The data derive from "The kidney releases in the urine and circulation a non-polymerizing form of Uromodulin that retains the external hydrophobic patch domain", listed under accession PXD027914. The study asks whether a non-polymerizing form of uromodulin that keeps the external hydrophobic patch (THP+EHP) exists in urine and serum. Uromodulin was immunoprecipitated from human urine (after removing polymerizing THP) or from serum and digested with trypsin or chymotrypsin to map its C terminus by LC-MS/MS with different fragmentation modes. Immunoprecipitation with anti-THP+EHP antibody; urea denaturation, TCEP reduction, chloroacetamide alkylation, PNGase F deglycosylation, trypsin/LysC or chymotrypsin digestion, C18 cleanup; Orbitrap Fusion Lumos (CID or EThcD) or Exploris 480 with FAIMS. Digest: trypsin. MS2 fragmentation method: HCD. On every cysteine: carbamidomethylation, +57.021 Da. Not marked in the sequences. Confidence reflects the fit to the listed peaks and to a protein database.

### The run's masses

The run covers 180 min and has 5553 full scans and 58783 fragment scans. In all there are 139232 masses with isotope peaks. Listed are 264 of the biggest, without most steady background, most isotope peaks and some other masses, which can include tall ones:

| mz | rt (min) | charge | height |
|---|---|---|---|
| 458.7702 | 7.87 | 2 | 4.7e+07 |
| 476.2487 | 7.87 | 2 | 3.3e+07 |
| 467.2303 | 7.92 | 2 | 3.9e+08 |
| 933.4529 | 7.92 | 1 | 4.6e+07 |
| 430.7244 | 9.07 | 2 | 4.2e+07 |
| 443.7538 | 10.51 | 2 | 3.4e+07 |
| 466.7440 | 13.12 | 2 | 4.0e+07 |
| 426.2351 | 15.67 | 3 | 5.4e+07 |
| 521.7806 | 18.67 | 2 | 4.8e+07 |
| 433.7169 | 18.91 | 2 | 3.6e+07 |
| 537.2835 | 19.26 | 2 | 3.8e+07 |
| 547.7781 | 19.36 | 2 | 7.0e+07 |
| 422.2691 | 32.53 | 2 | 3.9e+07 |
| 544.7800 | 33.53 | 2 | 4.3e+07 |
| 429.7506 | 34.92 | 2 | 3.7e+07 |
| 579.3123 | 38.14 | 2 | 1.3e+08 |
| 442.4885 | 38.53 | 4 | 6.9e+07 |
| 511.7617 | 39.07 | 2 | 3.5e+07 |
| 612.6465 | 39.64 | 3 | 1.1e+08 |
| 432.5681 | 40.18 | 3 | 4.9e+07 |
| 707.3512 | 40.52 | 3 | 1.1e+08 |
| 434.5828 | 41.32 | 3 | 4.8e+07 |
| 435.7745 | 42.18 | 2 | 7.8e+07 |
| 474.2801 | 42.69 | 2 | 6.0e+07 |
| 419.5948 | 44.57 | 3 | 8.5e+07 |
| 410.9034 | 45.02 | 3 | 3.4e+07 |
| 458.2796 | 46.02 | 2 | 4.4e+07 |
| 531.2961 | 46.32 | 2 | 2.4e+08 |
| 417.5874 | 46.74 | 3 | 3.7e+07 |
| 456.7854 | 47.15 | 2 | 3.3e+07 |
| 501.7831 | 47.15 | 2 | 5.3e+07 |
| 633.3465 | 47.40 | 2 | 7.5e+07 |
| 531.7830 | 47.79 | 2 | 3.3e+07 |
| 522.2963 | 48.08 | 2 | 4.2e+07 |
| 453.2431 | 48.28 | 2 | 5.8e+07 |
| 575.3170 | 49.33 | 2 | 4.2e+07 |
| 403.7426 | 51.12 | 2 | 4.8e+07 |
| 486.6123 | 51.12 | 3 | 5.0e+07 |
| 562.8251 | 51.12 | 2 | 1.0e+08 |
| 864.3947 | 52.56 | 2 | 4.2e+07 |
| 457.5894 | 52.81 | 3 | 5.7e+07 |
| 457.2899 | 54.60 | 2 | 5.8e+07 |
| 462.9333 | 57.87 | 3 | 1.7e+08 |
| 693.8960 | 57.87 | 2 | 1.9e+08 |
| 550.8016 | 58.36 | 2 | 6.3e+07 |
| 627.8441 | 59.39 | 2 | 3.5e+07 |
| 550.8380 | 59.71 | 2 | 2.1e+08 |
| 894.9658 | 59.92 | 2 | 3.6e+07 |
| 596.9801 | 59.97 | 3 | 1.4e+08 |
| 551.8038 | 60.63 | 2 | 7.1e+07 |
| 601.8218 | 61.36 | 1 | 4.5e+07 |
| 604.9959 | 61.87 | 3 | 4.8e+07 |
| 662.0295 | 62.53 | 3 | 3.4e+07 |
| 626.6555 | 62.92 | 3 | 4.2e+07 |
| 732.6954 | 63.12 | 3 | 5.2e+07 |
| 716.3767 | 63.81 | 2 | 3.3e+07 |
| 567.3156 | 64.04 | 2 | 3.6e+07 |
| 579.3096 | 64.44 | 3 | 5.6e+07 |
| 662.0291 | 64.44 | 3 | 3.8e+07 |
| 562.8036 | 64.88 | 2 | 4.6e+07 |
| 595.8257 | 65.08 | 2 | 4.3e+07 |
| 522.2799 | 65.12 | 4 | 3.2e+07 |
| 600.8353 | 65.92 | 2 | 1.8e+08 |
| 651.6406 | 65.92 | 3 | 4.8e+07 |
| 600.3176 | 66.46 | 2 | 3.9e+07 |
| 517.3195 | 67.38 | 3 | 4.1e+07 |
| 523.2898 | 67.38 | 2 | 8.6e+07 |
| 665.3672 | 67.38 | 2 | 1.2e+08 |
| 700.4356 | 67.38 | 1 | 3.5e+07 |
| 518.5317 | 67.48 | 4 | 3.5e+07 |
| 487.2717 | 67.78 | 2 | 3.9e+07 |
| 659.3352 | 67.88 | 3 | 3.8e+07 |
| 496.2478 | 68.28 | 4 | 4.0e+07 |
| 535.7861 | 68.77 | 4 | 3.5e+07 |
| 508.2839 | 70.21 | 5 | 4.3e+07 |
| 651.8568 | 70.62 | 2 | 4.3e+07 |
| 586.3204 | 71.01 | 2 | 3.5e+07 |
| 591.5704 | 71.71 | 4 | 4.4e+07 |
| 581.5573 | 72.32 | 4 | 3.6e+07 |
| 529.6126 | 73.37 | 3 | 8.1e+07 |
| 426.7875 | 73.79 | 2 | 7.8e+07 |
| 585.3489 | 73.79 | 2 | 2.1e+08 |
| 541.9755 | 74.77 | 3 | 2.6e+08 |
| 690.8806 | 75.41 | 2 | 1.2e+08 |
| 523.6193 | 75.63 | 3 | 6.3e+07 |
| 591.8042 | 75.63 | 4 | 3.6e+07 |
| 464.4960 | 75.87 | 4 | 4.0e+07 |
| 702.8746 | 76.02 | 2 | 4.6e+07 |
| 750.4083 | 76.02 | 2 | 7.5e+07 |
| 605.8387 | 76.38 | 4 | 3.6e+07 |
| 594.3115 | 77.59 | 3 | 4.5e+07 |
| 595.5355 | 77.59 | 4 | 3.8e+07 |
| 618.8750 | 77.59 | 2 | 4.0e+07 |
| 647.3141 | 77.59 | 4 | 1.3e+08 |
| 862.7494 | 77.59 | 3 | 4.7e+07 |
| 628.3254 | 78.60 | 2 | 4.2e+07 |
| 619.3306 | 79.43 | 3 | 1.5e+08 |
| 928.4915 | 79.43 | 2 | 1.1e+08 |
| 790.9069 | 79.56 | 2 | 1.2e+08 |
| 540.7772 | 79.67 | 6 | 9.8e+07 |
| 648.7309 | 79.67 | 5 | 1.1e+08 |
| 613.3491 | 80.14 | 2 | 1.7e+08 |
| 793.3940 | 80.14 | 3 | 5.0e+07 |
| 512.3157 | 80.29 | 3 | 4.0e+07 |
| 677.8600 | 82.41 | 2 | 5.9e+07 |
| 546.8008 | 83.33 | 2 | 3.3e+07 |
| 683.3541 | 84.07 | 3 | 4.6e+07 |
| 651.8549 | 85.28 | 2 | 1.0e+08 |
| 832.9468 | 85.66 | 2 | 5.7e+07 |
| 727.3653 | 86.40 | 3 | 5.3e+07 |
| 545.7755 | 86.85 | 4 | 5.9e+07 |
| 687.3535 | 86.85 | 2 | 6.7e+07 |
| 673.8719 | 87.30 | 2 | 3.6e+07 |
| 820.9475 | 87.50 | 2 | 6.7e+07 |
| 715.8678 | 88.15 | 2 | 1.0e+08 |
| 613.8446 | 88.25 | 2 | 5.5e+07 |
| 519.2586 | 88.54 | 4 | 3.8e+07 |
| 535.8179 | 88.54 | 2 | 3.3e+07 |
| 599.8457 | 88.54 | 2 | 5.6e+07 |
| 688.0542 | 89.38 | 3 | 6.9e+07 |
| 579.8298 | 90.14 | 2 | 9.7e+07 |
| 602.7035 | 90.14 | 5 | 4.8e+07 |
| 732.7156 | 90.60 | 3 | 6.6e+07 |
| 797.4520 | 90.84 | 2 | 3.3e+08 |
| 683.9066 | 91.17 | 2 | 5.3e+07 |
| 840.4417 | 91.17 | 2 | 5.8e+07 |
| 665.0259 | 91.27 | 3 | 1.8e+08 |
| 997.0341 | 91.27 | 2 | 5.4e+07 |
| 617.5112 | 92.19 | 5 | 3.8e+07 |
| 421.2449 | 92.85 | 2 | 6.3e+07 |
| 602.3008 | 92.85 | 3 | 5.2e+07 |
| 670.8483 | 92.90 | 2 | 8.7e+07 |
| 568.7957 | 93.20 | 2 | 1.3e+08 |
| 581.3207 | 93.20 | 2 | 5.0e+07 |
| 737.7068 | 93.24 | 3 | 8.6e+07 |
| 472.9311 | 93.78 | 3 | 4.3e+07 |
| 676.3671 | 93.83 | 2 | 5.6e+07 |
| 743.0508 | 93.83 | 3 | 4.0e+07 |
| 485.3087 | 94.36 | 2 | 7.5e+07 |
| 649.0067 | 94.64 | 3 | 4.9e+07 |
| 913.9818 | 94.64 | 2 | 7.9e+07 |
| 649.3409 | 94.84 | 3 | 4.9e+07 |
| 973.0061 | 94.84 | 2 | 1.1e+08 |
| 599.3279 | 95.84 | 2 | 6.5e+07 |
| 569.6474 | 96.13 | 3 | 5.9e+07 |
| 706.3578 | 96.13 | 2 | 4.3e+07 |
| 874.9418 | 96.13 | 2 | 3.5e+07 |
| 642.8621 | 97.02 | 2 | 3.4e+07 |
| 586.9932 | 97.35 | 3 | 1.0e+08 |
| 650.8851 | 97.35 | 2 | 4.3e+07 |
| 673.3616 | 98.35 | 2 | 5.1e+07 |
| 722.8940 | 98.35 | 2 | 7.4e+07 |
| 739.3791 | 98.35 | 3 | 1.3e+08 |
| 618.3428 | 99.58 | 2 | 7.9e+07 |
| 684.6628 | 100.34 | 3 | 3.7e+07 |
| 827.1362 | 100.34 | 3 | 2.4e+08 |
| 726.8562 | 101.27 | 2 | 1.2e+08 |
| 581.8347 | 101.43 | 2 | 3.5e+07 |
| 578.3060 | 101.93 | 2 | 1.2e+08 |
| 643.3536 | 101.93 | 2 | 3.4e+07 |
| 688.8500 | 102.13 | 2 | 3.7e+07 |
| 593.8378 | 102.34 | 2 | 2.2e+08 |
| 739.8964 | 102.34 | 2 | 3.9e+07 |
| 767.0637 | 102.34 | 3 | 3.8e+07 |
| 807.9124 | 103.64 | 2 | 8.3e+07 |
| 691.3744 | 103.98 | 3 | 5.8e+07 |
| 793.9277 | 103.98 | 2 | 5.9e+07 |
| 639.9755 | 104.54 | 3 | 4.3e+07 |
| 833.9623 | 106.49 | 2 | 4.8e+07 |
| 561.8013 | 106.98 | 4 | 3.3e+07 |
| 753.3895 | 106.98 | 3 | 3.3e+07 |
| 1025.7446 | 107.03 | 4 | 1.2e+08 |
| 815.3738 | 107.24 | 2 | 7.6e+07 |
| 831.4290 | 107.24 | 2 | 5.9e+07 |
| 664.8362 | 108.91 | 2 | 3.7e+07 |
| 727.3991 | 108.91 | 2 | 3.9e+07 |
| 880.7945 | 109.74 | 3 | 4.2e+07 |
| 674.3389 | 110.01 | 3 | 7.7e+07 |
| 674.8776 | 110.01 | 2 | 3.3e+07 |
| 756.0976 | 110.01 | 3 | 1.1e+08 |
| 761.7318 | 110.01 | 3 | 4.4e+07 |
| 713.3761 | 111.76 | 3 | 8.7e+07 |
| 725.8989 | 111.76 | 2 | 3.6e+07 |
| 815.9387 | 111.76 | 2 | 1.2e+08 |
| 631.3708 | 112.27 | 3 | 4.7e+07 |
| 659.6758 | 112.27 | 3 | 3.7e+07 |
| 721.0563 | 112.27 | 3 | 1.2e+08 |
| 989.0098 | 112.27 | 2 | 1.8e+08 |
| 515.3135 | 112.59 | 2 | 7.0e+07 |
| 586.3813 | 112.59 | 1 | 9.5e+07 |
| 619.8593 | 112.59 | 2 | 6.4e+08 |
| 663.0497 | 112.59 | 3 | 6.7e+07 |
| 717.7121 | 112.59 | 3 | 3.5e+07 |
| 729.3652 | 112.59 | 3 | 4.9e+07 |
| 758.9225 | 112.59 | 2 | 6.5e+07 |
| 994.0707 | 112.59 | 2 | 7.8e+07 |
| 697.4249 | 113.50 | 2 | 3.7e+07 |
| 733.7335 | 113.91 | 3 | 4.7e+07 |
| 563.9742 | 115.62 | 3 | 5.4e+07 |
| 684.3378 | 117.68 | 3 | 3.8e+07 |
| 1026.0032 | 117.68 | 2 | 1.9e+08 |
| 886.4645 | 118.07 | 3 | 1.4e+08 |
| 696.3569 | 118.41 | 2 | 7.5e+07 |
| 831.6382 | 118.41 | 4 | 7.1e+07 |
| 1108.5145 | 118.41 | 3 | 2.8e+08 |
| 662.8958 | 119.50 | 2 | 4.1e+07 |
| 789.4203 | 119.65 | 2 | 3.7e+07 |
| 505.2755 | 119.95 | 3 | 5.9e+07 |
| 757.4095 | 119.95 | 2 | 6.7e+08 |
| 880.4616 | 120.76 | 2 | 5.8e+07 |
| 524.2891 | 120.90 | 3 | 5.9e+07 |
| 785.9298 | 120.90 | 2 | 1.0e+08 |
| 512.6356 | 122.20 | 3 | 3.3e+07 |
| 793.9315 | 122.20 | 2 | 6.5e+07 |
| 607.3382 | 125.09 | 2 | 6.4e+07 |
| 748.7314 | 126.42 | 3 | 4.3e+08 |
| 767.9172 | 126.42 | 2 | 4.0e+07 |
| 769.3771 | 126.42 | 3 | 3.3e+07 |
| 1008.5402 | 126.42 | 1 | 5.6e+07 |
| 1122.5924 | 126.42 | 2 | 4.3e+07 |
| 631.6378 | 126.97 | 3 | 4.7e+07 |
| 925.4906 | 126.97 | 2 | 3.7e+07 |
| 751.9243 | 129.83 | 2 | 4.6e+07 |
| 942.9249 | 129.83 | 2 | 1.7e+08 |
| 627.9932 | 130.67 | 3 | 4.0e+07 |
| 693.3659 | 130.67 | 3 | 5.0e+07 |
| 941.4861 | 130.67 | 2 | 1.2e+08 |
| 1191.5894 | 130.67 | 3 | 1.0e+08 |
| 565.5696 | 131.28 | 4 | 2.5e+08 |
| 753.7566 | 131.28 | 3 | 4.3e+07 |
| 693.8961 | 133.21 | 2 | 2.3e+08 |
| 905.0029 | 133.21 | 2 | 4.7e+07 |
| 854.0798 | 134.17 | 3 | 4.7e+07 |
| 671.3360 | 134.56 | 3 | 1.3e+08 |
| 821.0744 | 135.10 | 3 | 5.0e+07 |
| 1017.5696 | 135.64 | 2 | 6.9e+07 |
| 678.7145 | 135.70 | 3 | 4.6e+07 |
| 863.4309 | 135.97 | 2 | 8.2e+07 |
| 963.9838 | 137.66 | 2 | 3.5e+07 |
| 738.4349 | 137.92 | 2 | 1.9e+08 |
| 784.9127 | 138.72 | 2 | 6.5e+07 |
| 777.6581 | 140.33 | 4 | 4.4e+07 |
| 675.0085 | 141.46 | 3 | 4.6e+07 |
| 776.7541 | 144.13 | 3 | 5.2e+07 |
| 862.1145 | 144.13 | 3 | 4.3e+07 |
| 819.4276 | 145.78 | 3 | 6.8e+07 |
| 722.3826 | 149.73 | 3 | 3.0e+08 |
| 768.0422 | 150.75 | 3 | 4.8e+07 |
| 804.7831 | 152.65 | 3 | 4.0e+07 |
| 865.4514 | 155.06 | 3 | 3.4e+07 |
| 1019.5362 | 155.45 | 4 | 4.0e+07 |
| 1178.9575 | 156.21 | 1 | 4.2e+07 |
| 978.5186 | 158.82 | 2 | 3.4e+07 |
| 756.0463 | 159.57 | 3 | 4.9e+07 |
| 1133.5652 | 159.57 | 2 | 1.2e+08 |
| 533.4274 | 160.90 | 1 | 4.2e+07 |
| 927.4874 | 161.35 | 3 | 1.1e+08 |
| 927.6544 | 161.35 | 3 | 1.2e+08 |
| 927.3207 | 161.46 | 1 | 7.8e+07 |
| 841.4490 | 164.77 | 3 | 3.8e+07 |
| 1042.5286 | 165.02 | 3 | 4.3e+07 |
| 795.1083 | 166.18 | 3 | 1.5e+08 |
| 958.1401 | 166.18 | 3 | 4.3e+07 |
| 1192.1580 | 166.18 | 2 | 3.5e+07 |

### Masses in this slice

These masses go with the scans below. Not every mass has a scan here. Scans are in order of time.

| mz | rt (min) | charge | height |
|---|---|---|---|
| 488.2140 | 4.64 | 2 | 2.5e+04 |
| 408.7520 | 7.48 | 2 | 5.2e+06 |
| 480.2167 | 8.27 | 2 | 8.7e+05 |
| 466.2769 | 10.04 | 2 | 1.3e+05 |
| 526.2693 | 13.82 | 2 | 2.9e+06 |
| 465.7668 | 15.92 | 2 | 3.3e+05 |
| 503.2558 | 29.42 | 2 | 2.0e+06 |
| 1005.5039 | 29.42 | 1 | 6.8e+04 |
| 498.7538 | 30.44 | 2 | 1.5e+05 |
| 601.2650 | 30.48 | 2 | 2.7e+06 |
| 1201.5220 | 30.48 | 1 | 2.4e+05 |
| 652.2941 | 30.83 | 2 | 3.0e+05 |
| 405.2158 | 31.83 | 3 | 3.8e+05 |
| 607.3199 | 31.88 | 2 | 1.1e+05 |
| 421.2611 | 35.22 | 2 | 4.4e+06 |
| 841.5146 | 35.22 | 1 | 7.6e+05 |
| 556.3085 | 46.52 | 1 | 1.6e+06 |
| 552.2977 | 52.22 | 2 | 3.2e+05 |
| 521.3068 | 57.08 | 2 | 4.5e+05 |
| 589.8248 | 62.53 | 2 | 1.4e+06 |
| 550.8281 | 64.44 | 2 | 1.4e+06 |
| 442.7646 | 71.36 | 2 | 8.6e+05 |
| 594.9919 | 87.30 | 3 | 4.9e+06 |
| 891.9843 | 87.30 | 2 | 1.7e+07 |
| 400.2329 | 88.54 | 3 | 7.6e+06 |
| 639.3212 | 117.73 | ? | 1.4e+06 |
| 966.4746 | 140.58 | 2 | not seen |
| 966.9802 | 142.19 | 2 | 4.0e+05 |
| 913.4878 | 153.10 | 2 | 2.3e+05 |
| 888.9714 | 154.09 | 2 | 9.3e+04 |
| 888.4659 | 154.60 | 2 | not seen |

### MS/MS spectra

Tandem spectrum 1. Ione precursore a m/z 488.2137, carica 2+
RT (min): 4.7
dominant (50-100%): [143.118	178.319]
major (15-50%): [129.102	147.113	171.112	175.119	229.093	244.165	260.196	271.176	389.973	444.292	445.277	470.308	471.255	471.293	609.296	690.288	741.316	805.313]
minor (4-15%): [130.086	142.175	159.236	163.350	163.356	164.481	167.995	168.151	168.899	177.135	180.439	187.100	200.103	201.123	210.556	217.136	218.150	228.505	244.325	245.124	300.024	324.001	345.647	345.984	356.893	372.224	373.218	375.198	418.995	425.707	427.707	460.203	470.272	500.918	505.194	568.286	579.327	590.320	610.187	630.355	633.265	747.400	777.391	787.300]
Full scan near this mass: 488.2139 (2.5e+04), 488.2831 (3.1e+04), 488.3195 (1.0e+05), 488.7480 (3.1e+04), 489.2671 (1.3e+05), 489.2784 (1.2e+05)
Fragment ions: 143.118 = a2 | 805.313 = y7 | 129.102 = y1-H2O | 741.316 = y7-CH4SO | 171.112 = b2 | 690.288 = y6 | 147.113 = y1 | 787.300 = y7-H2O | 345.647 = y6^2 | 633.265 = y5 | 130.086 = y1-NH3
Possible identities:
  GLDGM[Oxidation]DHSK: very strong

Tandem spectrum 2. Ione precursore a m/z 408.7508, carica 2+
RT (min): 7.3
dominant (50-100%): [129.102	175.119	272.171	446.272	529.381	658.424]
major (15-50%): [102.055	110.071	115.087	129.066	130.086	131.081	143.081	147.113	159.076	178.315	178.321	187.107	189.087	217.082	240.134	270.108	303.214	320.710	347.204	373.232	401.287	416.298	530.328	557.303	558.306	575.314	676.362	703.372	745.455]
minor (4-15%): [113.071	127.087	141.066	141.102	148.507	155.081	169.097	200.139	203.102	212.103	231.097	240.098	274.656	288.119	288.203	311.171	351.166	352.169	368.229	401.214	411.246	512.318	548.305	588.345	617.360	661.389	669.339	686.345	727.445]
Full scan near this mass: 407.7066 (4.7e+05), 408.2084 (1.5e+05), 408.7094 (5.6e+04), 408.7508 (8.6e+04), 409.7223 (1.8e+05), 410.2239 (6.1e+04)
Fragment ions: 129.102 = y1-H2O | 529.381 = y4 | 658.424 = y5 | 745.455 = y6 | 416.298 = y3 | 373.232 = y6^2 | 131.081 = a2 | 159.076 = b2 | 102.055 = imm. E | 147.113 = y1 | 320.710 = y5-H2O^2 | 303.214 = y2 | 130.086 = y1-NH3 | 270.108 = b3-H2O | 141.066 = b2-H2O | 727.445 = y6-H2O | 288.119 = b3 | 512.318 = internal ELLR
Possible identities:
  ASELLRK: strong
  ASELIRK: very weak
I/L variants: identical fragment masses.

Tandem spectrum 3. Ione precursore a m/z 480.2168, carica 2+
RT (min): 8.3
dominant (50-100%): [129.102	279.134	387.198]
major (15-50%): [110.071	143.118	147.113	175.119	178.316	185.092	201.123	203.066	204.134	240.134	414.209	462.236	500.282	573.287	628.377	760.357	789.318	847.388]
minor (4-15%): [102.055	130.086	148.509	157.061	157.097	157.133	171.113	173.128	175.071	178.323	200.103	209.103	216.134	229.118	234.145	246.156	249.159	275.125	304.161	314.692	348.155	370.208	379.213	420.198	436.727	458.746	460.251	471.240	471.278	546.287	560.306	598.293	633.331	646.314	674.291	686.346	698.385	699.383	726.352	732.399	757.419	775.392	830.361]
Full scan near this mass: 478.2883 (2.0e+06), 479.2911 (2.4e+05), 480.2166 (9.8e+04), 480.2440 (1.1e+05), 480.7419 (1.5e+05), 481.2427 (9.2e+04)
Against scan 1, this peptide measures about 15.99 Da lighter. The peaks in common include that scan's b2 and y1. Moved by the same mass: scan 1's y6 to 674.291, y7 to 789.318.
Fragment ions: 129.102 = y1-H2O | 143.118 = a2 | 147.113 = y1 | 110.071 = imm. H | 789.318 = y7 | 234.145 = y2 | 130.086 = y1-NH3 | 171.113 = b2 | 674.291 = y6 | 216.134 = y2-H2O
Possible identities:
  GLDGMDHSK: very strong

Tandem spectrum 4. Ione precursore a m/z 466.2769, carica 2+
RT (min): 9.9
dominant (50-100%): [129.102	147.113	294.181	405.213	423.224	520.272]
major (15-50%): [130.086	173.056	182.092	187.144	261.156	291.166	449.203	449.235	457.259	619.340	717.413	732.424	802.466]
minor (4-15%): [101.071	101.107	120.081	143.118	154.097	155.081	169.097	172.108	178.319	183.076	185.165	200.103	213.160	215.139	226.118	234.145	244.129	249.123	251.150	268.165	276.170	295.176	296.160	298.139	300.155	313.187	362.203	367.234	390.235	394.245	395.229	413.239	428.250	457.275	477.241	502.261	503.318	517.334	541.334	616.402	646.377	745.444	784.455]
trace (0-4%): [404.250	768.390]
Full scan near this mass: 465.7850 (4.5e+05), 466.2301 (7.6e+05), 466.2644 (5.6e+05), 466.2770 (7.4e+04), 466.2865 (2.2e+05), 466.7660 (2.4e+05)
Fragment ions: 129.102 = y1-H2O | 147.113 = y1 | 187.144 = a2 | 717.413 = y6 | 130.086 = y1-NH3 | 215.139 = b2 | 457.275 = prec-H2O^2 | 101.107 = imm. K | 268.165 = b3-H2O | 646.377 = y5 | 517.334 = y4 | 404.250 = y3
Possible identities:
  TLAEIKEK: moderate
  TLALSAIDK: very weak
Another sequence also explains some of the peaks.
Probably mixed in: KGEILVGSK/2 at m/z 465.79, with 234.145 = y2 | 291.166 = y3 | 390.235 = y4 | 428.250 = b4 | 503.318 = y5 | 541.334 = b5 | 616.402 = y6 | 745.444 = y7 | 784.455 = b8 | 802.466 = y8

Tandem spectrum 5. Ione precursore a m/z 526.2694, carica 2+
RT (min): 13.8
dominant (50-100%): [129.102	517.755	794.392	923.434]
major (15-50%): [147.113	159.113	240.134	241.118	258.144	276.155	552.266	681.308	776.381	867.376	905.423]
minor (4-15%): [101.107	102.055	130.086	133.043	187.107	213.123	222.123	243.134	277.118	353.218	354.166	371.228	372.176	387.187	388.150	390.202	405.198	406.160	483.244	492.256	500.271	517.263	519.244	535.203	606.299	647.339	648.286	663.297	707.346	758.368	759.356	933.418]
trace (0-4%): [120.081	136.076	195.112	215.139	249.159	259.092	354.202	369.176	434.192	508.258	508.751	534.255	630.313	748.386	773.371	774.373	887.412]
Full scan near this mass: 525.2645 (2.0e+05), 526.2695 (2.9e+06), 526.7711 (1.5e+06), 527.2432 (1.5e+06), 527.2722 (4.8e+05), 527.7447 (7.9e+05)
Fragment ions: 923.434 = y7 | 129.102 = y1-H2O | 794.392 = y6 | 517.755 = prec-NH3^2 | 258.144 = b2 | 276.155 = y2 | 240.134 = b2-H2O | 681.308 = y5 | 552.266 = y4 | 905.423 = b7 | 147.113 = y1 | 776.381 = b6 | 241.118 = b2-NH3 | 130.086 = y1-NH3 | 406.160 = internal EFE | 387.187 = y3-H2O | 663.297 = y5-H2O | 405.198 = y3 | 277.118 = internal EF | 371.228 = b3 | 519.244 = internal EIEF | 647.339 = b5 | 102.055 = imm. E | 759.356 = b6-NH3 | 243.134 = internal EI | 758.368 = b6-H2O | 372.176 = internal EIE | 500.271 = b4 | 101.107 = a1 | 517.263 = prec-H2O^2 | 483.244 = b4-NH3 | 535.203 = internal EFEE | 390.202 = internal IEF | 353.218 = b3-H2O | 354.166 = internal EIE-H2O | 388.150 = internal EFE-H2O | 354.202 = b3-NH3 | 748.386 = a6 | 259.092 = internal EE | 120.081 = imm. F | 534.255 = y4-H2O | 215.139 = internal EI-CO | 887.412 = b7-H2O | 630.313 = b5-NH3
Possible identities:
  KEIEFEEK: moderate
  KELEFEEK: very weak
I/L variants: identical fragment masses.

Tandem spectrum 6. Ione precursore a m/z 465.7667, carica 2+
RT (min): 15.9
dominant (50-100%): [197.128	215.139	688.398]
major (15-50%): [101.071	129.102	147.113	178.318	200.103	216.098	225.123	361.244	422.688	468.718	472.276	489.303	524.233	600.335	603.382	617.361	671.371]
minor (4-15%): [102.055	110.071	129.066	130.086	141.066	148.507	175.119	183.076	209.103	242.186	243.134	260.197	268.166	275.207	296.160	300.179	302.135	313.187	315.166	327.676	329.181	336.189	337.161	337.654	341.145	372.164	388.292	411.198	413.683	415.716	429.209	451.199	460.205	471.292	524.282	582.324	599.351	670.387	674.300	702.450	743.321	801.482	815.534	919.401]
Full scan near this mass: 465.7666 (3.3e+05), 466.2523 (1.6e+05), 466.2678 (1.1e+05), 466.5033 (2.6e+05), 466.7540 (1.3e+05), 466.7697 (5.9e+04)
Fragment ions: 688.398 = y6 | 215.139 = a2 | 129.102 = y1-H2O | 600.335 = y5-NH3 | 489.303 = y4 | 147.113 = y1 | 617.361 = y5 | 361.244 = y3 | 101.071 = imm. Q | 472.276 = y4-NH3 | 200.103 = internal AQ | 671.371 = y6-NH3 | 225.123 = b2-H2O | 130.086 = y1-NH3 | 471.292 = y4-H2O | 260.197 = y2 | 102.055 = a1 | 296.160 = b3-H2O | 242.186 = y2-H2O | 243.134 = b2 | 336.189 = y6-NH3^2 | 599.351 = y5-H2O | 429.209 = internal AQQT | 313.187 = internal LAQ | 300.179 = y5-H2O^2 | 801.482 = y7 | 670.387 = y6-H2O
Possible identities:
  ELAQQTIK: weak
  ELAQQTLK: weak
I/L variants: identical fragment masses.
Probably mixed in: AHQHEASTGQLVSQLKK/4 at m/z 466.25, with 209.103 = b2 | 275.207 = y2 | 337.161 = b3 | 388.292 = y3 | 603.382 = y5 | 674.300 = b6 | 702.450 = y6 | 815.534 = y7 | 919.401 = b9

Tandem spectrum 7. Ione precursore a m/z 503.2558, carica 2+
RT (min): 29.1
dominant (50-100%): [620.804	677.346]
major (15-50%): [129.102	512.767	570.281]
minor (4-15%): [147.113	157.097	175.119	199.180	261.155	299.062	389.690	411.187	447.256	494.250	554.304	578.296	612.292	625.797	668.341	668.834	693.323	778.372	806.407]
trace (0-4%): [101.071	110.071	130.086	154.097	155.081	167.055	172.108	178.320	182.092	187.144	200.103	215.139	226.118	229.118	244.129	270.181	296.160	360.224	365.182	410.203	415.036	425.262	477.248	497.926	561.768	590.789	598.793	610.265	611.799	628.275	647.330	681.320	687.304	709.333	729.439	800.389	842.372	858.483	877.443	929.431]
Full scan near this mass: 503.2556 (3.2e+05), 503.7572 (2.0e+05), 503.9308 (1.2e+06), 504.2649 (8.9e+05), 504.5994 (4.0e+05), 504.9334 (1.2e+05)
Fragment ions: 129.102 = y1-H2O | 494.250 = prec-H2O^2 | 693.323 = y6 | 578.296 = y5 | 261.155 = y2 | 806.407 = y7 | 447.256 = y4 | 147.113 = y1 | 411.187 = b4-NH3 | 172.108 = a2 | 628.275 = b6-H2O | 410.203 = b4-H2O | 200.103 = b2 | 182.092 = b2-H2O | 130.086 = y1-NH3 | 244.129 = y2-NH3 | 296.160 = b3-NH3 | 360.224 = y3 | 101.071 = a1 | 877.443 = y8 | 842.372 = b8-NH3
Possible identities:
  QALDMSVNK: very strong

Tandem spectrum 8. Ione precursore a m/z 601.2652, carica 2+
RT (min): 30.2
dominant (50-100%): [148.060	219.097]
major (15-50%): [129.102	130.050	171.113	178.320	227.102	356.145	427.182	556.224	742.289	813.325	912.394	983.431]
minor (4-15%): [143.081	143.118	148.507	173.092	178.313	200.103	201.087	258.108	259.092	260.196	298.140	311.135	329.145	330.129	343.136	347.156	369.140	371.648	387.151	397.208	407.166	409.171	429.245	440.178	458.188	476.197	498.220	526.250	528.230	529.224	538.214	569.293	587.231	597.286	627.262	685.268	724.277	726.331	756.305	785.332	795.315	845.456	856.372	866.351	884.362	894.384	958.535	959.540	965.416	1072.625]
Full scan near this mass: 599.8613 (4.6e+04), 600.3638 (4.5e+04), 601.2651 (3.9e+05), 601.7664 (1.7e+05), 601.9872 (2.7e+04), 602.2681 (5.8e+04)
Fragment ions: 148.060 = y1 | 219.097 = y2 | 356.145 = internal PEE | 427.182 = internal APEE | 912.394 = b9 | 556.224 = internal PEEAE | 130.050 = y1-H2O | 227.102 = internal PE | 983.431 = b10 | 171.113 = b2 | 685.268 = internal PEEAEE | 143.118 = a2 | 201.087 = y2-H2O | 726.331 = b7 | 458.188 = y5-H2O | 597.286 = b6 | 329.145 = y4-H2O | 894.384 = b9-H2O | 397.208 = b4 | 587.231 = y6-H2O | 259.092 = internal EE | 200.103 = internal GAA | 965.416 = b10-H2O | 258.108 = internal EGA | 330.129 = internal EEA | 143.081 = internal AA | 526.250 = b5 | 476.197 = y5 | 347.156 = y4 | 387.151 = internal AEEG | 569.293 = a6 | 298.140 = internal APE
Possible identities:
  VAPEEAEEGAAE: strong
  VAPEAEEEGAAE: very weak
Another sequence also explains some of the peaks.

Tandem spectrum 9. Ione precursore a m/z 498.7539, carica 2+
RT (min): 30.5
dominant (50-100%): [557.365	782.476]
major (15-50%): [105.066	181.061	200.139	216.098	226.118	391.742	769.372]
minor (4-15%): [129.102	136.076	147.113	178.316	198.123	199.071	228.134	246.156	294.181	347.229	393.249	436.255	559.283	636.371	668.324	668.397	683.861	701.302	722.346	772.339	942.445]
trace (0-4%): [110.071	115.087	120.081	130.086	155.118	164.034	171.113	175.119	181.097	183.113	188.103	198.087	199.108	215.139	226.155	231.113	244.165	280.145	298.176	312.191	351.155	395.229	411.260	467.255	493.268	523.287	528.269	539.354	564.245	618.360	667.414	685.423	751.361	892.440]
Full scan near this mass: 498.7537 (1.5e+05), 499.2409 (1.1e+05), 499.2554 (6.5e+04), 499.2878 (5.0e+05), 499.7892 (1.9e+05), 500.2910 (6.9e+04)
Fragment ions: 769.372 = y7 | 200.139 = a2 | 129.102 = y1-H2O | 668.324 = y6 | 147.113 = y1 | 228.134 = b2 | 294.181 = y2 | 395.229 = y3 | 130.086 = y1-NH3 | 751.361 = y7-H2O | 120.081 = imm. F
Possible identities:
  NLTGTDTFK: strong
Probably mixed in: KPTLLGLAHECQK/3 at m/z 498.94, with 226.155 = b2 | 564.245 = y4 | 701.302 = y5 | 772.339 = y6 | 942.445 = y8

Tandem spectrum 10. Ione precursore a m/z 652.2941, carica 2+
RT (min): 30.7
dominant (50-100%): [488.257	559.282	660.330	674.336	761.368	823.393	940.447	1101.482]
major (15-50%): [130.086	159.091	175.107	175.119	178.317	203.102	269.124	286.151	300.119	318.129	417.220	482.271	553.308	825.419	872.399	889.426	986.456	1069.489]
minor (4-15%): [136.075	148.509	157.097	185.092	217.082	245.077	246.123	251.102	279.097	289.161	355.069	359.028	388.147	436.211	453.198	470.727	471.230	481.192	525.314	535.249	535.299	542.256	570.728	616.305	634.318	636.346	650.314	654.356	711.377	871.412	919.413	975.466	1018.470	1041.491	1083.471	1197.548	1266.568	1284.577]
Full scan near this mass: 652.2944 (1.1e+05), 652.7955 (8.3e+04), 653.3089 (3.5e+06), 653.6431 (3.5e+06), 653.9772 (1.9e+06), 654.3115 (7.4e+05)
Fragment ions: 823.393 = y7 | 559.282 = y5 | 1101.482 = y9 | 660.330 = y6 | 986.456 = y8 | 318.129 = b3 | 175.107 = a2 | 300.119 = b3-H2O | 203.102 = b2 | 175.119 = y1 | 286.151 = y2-H2O | 185.092 = b2-H2O | 136.075 = imm. Y | 251.102 = internal DY-CO | 453.198 = a4 | 481.192 = b4 | 217.082 = internal TD | 279.097 = internal DY | 542.256 = y5-NH3 | 1083.471 = y9-H2O
Possible identities:
  TTDYYTPSAER: very strong

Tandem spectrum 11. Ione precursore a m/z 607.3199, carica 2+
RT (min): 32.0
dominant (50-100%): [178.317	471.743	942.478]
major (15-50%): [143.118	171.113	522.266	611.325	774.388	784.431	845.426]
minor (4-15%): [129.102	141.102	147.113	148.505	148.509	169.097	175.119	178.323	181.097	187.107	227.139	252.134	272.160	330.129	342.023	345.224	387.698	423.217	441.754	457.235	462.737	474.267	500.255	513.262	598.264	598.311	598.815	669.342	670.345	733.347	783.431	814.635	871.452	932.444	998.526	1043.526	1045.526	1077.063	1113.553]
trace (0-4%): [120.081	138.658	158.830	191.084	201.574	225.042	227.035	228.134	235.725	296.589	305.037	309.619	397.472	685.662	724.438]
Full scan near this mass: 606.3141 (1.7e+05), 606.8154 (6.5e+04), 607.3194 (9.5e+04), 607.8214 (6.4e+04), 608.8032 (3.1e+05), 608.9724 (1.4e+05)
Fragment ions: 471.743 = y8^2 | 942.478 = y8 | 774.388 = y6 | 171.113 = b2 | 845.426 = y7 | 143.118 = a2 | 611.325 = y5 | 522.266 = y9^2 | 169.097 = internal PA | 513.262 = y9-H2O^2 | 474.267 = y4 | 423.217 = y7^2 | 1043.526 = y9 | 345.224 = y3 | 387.698 = y6^2 | 272.160 = b3 | 175.119 = y1 | 462.737 = y8-H2O^2 | 598.815 = prec-H2O^2 iso1 | 598.264 = internal PAYHE | 141.102 = internal PA-CO | 598.311 = prec-H2O^2
Possible identities:
  GLTPAYHEGLR: very strong

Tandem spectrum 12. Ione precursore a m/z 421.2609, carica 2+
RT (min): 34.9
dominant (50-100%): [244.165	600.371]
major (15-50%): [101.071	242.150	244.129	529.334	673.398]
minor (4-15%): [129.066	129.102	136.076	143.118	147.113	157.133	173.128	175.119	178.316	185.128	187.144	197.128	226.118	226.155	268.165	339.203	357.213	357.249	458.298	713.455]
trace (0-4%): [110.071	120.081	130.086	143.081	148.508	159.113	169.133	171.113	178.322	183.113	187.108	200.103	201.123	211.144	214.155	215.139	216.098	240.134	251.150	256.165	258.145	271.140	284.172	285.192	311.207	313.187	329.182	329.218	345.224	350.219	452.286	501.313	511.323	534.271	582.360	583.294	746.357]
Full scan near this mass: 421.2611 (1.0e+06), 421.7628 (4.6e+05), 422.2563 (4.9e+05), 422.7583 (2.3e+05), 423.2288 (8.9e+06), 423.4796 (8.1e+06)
Fragment ions: 244.165 = y2 | 600.371 = y6 | 529.334 = y5 | 242.150 = b3 | 244.129 = internal AAT | 101.071 = a2 | 157.133 = internal AI-CO | 713.455 = y7 | 129.066 = b2 | 185.128 = internal AI | 226.155 = y2-H2O | 357.249 = y3 | 226.118 = internal AAT-H2O | 129.102 = y1-H2O | 147.113 = y1 | 458.298 = y4 | 197.128 = internal TL-H2O | 357.213 = internal IAAT | 187.144 = internal TL-CO | 511.323 = y5-H2O | 313.187 = b4 | 582.360 = y6-H2O | 215.139 = internal TL | 256.165 = y5-H2O^2 | 214.155 = a3 | 130.086 = y1-NH3 | 285.192 = a4 | 211.144 = internal LP | 143.081 = internal AA
Possible identities:
  GAIAATLPK: very strong

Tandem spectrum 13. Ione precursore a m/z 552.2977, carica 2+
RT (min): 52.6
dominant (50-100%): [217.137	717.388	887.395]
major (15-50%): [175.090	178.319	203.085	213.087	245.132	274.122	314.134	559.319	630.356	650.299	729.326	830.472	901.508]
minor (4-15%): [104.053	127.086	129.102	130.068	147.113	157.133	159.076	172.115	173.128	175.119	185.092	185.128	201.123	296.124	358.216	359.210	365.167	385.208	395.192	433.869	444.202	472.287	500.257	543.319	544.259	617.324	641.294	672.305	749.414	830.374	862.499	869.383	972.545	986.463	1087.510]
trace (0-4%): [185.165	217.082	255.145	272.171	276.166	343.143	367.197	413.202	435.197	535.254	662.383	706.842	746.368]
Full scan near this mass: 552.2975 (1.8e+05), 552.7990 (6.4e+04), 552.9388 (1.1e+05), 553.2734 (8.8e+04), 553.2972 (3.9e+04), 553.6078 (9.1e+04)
Fragment ions: 717.388 = y7 | 274.122 = b3 | 901.508 = y9 | 830.472 = y8 | 203.085 = b2 | 630.356 = y6 | 175.090 = a2 | 559.319 = y5 | 972.545 = y10 | 104.053 = imm. M | 157.133 = internal AI-CO | 173.128 = internal IS-CO | 175.119 = y1 | 201.123 = internal IS | 472.287 = y4 | 185.128 = internal AI | 385.208 = internal SLSP | 185.092 = internal SP | 159.076 = internal SA | 272.171 = y2 | 255.145 = y2-NH3
Possible identities:
  MAAISASLSPR: very strong

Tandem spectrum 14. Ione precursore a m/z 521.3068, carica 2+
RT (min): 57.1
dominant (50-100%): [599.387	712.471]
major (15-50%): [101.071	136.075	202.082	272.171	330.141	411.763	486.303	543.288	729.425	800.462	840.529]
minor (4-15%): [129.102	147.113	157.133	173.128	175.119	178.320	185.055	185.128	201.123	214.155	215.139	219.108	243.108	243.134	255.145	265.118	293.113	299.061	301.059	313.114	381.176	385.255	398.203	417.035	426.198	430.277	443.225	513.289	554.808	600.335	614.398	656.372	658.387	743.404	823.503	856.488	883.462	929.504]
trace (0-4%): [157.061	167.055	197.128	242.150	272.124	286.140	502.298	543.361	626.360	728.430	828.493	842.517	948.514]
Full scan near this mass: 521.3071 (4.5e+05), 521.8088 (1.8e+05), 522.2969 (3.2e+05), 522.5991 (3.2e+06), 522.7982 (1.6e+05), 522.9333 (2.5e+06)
Fragment ions: 599.387 = y5 | 712.471 = y6 | 486.303 = y4 | 330.141 = b3 | 840.529 = y7 | 272.171 = y2 | 101.071 = imm. Q | 202.082 = b2 | 411.763 = y7-H2O^2 | 215.139 = internal IT | 313.114 = b3-NH3 | 443.225 = b4 | 385.255 = y3 | 255.145 = y2-NH3 | 175.119 = y1 | 185.055 = b2-NH3 | 823.503 = y7-NH3 | 214.155 = internal QI-CO | 426.198 = b4-NH3 | 243.108 = internal NQ | 197.128 = internal IT-H2O | 242.150 = internal QI
Possible identities:
  SNQIITLPR: moderate
  SNQLITLPR: very weak
I/L variants: identical fragment masses.
Probably mixed in: ALLSLPNNAK/2 at m/z 520.81, with 147.113 = y1 | 185.128 = b2 | 543.288 = y5 | 656.372 = y6 | 743.404 = y7 | 856.488 = y8

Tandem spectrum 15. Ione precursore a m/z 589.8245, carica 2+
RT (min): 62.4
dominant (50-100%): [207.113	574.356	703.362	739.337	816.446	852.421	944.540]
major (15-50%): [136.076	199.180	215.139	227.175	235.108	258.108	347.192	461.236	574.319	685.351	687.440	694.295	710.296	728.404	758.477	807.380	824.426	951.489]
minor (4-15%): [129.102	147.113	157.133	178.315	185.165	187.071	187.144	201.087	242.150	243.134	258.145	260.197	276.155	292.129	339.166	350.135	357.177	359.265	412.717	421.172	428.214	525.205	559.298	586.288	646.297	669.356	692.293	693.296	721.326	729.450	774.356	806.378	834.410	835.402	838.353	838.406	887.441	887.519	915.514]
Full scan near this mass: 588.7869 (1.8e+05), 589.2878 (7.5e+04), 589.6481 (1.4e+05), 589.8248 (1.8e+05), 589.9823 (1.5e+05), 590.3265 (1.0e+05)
Fragment ions: 944.540 = y10 | 207.113 = a2 | 574.356 = y6 | 758.477 = y8 | 136.076 = imm. Y | 687.440 = y7 | 258.108 = internal GEA | 235.108 = b2 | 129.102 = y1-H2O | 147.113 = y1 | 292.129 = b3 | 887.519 = y9 | 260.197 = y2 | 258.145 = internal LGS | 421.172 = b4 | 359.265 = y3 | 350.135 = internal YGE | 242.150 = internal ALG
Possible identities:
  AYGEALGSAVLK: very strong

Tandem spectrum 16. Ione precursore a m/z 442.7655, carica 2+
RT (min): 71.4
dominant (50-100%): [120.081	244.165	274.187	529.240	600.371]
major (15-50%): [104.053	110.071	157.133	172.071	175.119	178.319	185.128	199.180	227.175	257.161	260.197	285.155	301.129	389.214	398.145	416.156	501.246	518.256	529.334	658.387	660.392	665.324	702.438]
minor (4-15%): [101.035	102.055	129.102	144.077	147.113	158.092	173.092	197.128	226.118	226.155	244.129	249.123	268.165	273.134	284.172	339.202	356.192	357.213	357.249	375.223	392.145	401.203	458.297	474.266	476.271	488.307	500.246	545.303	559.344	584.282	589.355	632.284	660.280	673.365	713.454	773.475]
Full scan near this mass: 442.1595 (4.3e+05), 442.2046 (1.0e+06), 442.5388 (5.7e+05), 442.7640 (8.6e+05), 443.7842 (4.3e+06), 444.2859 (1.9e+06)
Compared with scan 12, the neutral mass is about 43.01 Da heavier. Recurring here: that scan's y1, y2, y3, y4, y5, y6 and y7. Moved by the same mass: scan 12's b2 to 172.071, b3 to 285.155, b4 to 356.192.
Fragment ions: 600.371 = y6 | 244.165 = y2 | 529.334 = y5 | 257.161 = a3 | 172.071 = b2 | 285.155 = b3 | 713.454 = y7 | 147.113 = y1 | 244.129 = internal AAT | 129.102 = y1-H2O | 226.155 = y2-H2O | 101.035 = b1 | 356.192 = b4 | 357.249 = y3 | 458.297 = y4 | 226.118 = internal AAT-H2O | 357.213 = internal IAAT | 144.077 = a2
Possible identities:
  [Carbamyl]-GAIAATLPK: strong

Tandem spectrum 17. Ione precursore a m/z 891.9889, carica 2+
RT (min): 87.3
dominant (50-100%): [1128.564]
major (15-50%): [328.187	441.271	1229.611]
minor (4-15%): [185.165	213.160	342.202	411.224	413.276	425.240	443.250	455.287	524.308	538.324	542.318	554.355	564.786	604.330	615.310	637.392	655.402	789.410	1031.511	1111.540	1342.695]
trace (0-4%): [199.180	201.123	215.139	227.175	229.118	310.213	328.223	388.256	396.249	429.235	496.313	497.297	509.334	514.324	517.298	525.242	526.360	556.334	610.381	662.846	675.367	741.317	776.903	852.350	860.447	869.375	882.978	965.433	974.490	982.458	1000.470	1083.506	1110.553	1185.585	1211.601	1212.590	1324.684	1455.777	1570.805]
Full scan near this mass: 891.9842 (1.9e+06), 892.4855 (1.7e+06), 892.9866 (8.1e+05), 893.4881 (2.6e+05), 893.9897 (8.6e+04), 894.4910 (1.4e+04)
Fragment ions: 1128.564 = y11 | 1229.611 = y12 | 328.187 = b3 | 441.271 = b4 | 1342.695 = y13 | 413.276 = a4 | 342.202 = internal DLL | 1031.511 = y10 | 564.786 = y11^2 | 1111.540 = y11-NH3 | 554.355 = b5 | 604.330 = y5 | 655.402 = b6 | 185.165 = a2 | 443.250 = internal DLLT | 637.392 = b6-H2O | 213.160 = b2 | 615.310 = y12^2 | 789.410 = y7 | 860.447 = y8 | 229.118 = internal DL | 1110.553 = y11-H2O | 675.367 = y6 | 1570.805 = y15 | 1212.590 = y12-NH3 | 974.490 = y9 | 526.360 = a5 | 227.175 = internal LL | 215.139 = internal LT | 882.978 = prec-H2O^2 | 1211.601 = y12-H2O | 310.213 = internal LLT-H2O | 328.223 = internal LLT | 201.123 = internal DL-CO | 1324.684 = y13-H2O | 525.242 = internal PGNANA | 517.298 = y4 | 1455.777 = y14 | 199.180 = internal LL-CO | 776.903 = y15-H2O^2 | 662.846 = y13-H2O^2 | 388.256 = y3
Possible identities:
  IVDLLTPGNANASEQLK: strong

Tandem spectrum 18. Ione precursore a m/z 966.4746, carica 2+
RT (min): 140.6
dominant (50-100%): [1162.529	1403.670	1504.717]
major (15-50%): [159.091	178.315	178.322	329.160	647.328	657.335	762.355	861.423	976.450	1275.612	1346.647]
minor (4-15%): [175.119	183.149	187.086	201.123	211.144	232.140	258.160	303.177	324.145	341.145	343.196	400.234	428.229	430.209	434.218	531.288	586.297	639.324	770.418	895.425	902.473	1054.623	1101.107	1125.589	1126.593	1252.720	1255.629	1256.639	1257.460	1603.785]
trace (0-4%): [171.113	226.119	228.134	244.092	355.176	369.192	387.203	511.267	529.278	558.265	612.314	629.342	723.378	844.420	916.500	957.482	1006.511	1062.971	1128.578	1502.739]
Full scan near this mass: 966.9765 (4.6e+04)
Fragment ions: 1162.529 = y11 | 1504.717 = y15 | 1403.670 = y14 | 1275.612 = y12 | 647.328 = y7 | 159.091 = imm. W | 329.160 = b3 | 976.450 = y10 | 1346.647 = y13 | 861.423 = y9 | 657.335 = b7 | 762.355 = y8 | 1603.785 = y16 | 428.229 = b4 | 434.218 = y4 | 586.297 = b6 | 175.119 = y1 | 232.140 = y2 | 400.234 = a4 | 770.418 = b8 | 639.324 = b7-H2O | 201.123 = internal VT | 343.196 = internal TGAI | 303.177 = y3 | 511.267 = b5-H2O | 529.278 = b5 | 387.203 = internal WVT | 369.192 = internal WVT-H2O | 629.342 = a7
Possible identities:
  AAWVTGAIWDVDGGVMAGR: very strong

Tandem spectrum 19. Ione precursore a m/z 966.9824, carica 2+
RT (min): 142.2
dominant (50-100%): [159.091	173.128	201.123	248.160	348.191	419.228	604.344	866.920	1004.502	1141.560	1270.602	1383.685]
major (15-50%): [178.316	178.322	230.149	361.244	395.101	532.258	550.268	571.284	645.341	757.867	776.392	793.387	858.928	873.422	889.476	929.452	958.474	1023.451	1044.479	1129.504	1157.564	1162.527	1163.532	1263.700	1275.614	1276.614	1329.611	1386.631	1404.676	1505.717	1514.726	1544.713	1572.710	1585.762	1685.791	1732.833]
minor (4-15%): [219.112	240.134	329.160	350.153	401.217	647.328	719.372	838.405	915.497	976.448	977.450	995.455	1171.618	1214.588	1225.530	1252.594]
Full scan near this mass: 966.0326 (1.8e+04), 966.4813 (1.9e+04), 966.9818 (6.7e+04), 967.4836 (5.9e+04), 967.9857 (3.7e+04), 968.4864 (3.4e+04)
Fragment ions: 159.091 = imm. W | 1329.611 = y13-NH3 | 1163.532 = y11 iso1 | 1585.762 = y16-H2O | 1162.527 = y11 | 793.387 = y16-H2O^2 | 1276.614 = y12 iso1 | 1275.614 = y12 | 977.450 = y10 iso1 | 647.328 = y7 | 329.160 = b3 | 976.448 = y10
Possible identities:
  AAWVTGAIWDVDGGVMAGR at M+1: moderate

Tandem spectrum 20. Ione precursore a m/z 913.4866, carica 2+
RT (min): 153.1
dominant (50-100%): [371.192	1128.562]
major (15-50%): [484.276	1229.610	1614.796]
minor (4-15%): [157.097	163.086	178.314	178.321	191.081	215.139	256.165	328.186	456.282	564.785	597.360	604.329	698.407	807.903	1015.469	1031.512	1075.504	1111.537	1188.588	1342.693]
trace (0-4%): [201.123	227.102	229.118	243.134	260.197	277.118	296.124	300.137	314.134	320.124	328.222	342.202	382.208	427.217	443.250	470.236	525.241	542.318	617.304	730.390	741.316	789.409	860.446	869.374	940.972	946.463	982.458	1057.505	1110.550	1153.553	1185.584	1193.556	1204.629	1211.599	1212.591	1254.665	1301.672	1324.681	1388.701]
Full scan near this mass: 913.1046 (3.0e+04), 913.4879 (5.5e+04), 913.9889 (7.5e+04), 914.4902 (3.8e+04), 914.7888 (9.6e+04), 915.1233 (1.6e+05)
Relative to scan 17, this peptide measures about 43.00 Da heavier. The peaks in common include that scan's y5, y7, y8, y10, y11, y11^2, y12 and y13. Shifted by that mass: scan 17's b3 to 371.192, b4 to 484.276, b5 to 597.360, b6 to 698.407.
Fragment ions: 1128.562 = y11 | 371.192 = b3 | 484.276 = b4 | 1229.610 = y12 | 157.097 = b1 | 1342.693 = y13 | 597.360 = b5 | 328.186 = internal VDL | 1031.512 = y10 | 256.165 = b2 | 1111.537 = y11-NH3 | 698.407 = b6 | 456.282 = a4 | 604.329 = y5 | 564.785 = y11^2 | 215.139 = internal LT | 789.409 = y7 | 1110.550 = y11-H2O | 229.118 = internal DL | 443.250 = internal DLLT | 1212.591 = y12-NH3 | 860.446 = y8 | 1204.629 = b12-H2O | 525.241 = internal PGNANA | 1324.681 = y13-H2O | 201.123 = internal DL-CO | 1211.599 = y12-H2O | 328.222 = internal LLT | 342.202 = internal DLL | 260.197 = y2
Possible identities:
  [Carbamyl]-IVDLLTPGNANASEQLK: strong

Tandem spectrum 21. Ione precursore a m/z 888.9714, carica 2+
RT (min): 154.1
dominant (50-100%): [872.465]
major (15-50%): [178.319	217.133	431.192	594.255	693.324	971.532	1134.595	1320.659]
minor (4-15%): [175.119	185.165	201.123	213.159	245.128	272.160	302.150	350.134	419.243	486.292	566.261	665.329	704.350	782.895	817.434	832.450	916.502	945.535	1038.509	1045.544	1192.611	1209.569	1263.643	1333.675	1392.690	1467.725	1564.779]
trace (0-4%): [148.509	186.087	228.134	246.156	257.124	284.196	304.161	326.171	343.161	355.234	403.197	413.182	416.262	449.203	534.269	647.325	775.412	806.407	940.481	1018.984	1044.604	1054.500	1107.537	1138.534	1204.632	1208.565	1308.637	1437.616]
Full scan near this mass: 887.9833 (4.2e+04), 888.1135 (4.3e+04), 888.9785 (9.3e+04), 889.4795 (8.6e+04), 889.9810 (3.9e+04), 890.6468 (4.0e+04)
Fragment ions: 1263.643 = y12 | 704.350 = y7 | 1392.690 = y13 | 817.434 = y8 | 1192.611 = y11 | 1045.544 = y10 | 916.502 = y9 | 272.160 = b3 | 201.123 = b2 | 175.119 = y1 | 647.325 = y6 | 246.156 = y2 | 416.262 = y4
Possible identities:
  SLAIEAFEVLGCAGLAR: strong
Probably mixed in: LVPFGEYVPLQDMLR/2 at m/z 888.97, with 213.159 = b2 | 419.243 = y3 | 534.269 = y4 | 775.412 = y6 | 806.407 = b7 | 872.465 = y7 | 971.532 = y8 | 1134.595 = y9 | 1320.659 = y11 | 1467.725 = y12 | 1564.779 = y13

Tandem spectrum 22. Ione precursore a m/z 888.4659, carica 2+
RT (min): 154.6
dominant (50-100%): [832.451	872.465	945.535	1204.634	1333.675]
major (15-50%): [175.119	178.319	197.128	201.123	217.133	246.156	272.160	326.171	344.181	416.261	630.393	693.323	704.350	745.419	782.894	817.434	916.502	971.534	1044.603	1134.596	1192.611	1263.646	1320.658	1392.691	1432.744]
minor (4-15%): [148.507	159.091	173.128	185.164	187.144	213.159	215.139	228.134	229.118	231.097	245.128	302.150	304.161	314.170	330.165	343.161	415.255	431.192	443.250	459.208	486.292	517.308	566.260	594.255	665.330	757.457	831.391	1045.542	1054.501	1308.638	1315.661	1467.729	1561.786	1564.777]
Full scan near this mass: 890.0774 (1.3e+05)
Fragment ions: 945.535 = y9 | 832.451 = y8 | 1333.675 = y12 | 1204.634 = y11 | 1044.603 = y10 | 326.171 = b3-H2O | 630.393 = y6 | 344.181 = b3 | 1432.744 = y13 | 272.160 = internal LTG | 201.123 = internal IS | 246.156 = y2 | 745.419 = y7 | 197.128 = b2-H2O | 416.261 = y4 | 175.119 = y1 | 215.139 = b2 | 517.308 = y5 | 185.164 = internal VI-CO | 330.165 = internal TEV | 1561.786 = y14 | 443.250 = b4 | 229.118 = internal EV | 173.128 = internal IS-CO | 459.208 = internal TEVE | 187.144 = a2 | 1315.661 = y12-H2O | 213.159 = internal VI | 831.391 = b7 | 231.097 = internal TE | 415.255 = a4
Possible identities:
  ITEVECVISDLTGIAR: very strong

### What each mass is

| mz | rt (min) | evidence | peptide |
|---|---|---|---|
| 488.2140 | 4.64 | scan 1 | GLDGM[Oxidation]DHSK |
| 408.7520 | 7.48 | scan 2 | ASELLRK |
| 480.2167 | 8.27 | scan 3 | GLDGMDHSK |
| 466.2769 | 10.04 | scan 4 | TLAEIKEK (uncertain) |
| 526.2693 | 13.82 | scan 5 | KEIEFEEK (I or L uncertain) |
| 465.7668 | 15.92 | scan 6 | ELAQQTIK (I or L uncertain) |
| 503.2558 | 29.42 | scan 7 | QALDMSVNK |
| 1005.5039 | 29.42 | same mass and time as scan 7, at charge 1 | QALDMSVNK |
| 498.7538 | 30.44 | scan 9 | NLTGTDTFK |
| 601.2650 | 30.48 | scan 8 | VAPEEAEEGAAE |
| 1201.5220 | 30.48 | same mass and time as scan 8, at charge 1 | VAPEEAEEGAAE |
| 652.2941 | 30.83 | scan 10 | TTDYYTPSAER |
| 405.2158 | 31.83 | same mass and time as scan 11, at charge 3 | GLTPAYHEGLR |
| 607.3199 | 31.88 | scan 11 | GLTPAYHEGLR |
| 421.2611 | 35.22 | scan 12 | GAIAATLPK |
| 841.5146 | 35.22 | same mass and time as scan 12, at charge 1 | GAIAATLPK |
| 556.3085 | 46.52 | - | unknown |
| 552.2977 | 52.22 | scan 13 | MAAISASLSPR |
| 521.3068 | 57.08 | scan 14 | SNQIITLPR (I or L uncertain) |
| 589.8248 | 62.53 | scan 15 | AYGEALGSAVLK |
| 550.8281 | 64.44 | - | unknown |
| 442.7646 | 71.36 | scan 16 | [Carbamyl]-GAIAATLPK |
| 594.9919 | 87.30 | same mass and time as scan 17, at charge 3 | IVDLLTPGNANASEQLK |
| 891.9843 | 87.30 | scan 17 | IVDLLTPGNANASEQLK |
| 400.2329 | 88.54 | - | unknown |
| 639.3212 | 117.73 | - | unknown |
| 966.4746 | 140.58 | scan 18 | AAWVTGAIWDVDGGVMAGR |
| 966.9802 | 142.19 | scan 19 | AAWVTGAIWDVDGGVMAGR at M+1 (uncertain) |
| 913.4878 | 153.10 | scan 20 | [Carbamyl]-IVDLLTPGNANASEQLK |
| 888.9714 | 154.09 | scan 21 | SLAIEAFEVLGCAGLAR |
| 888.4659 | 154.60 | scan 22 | ITEVECVISDLTGIAR |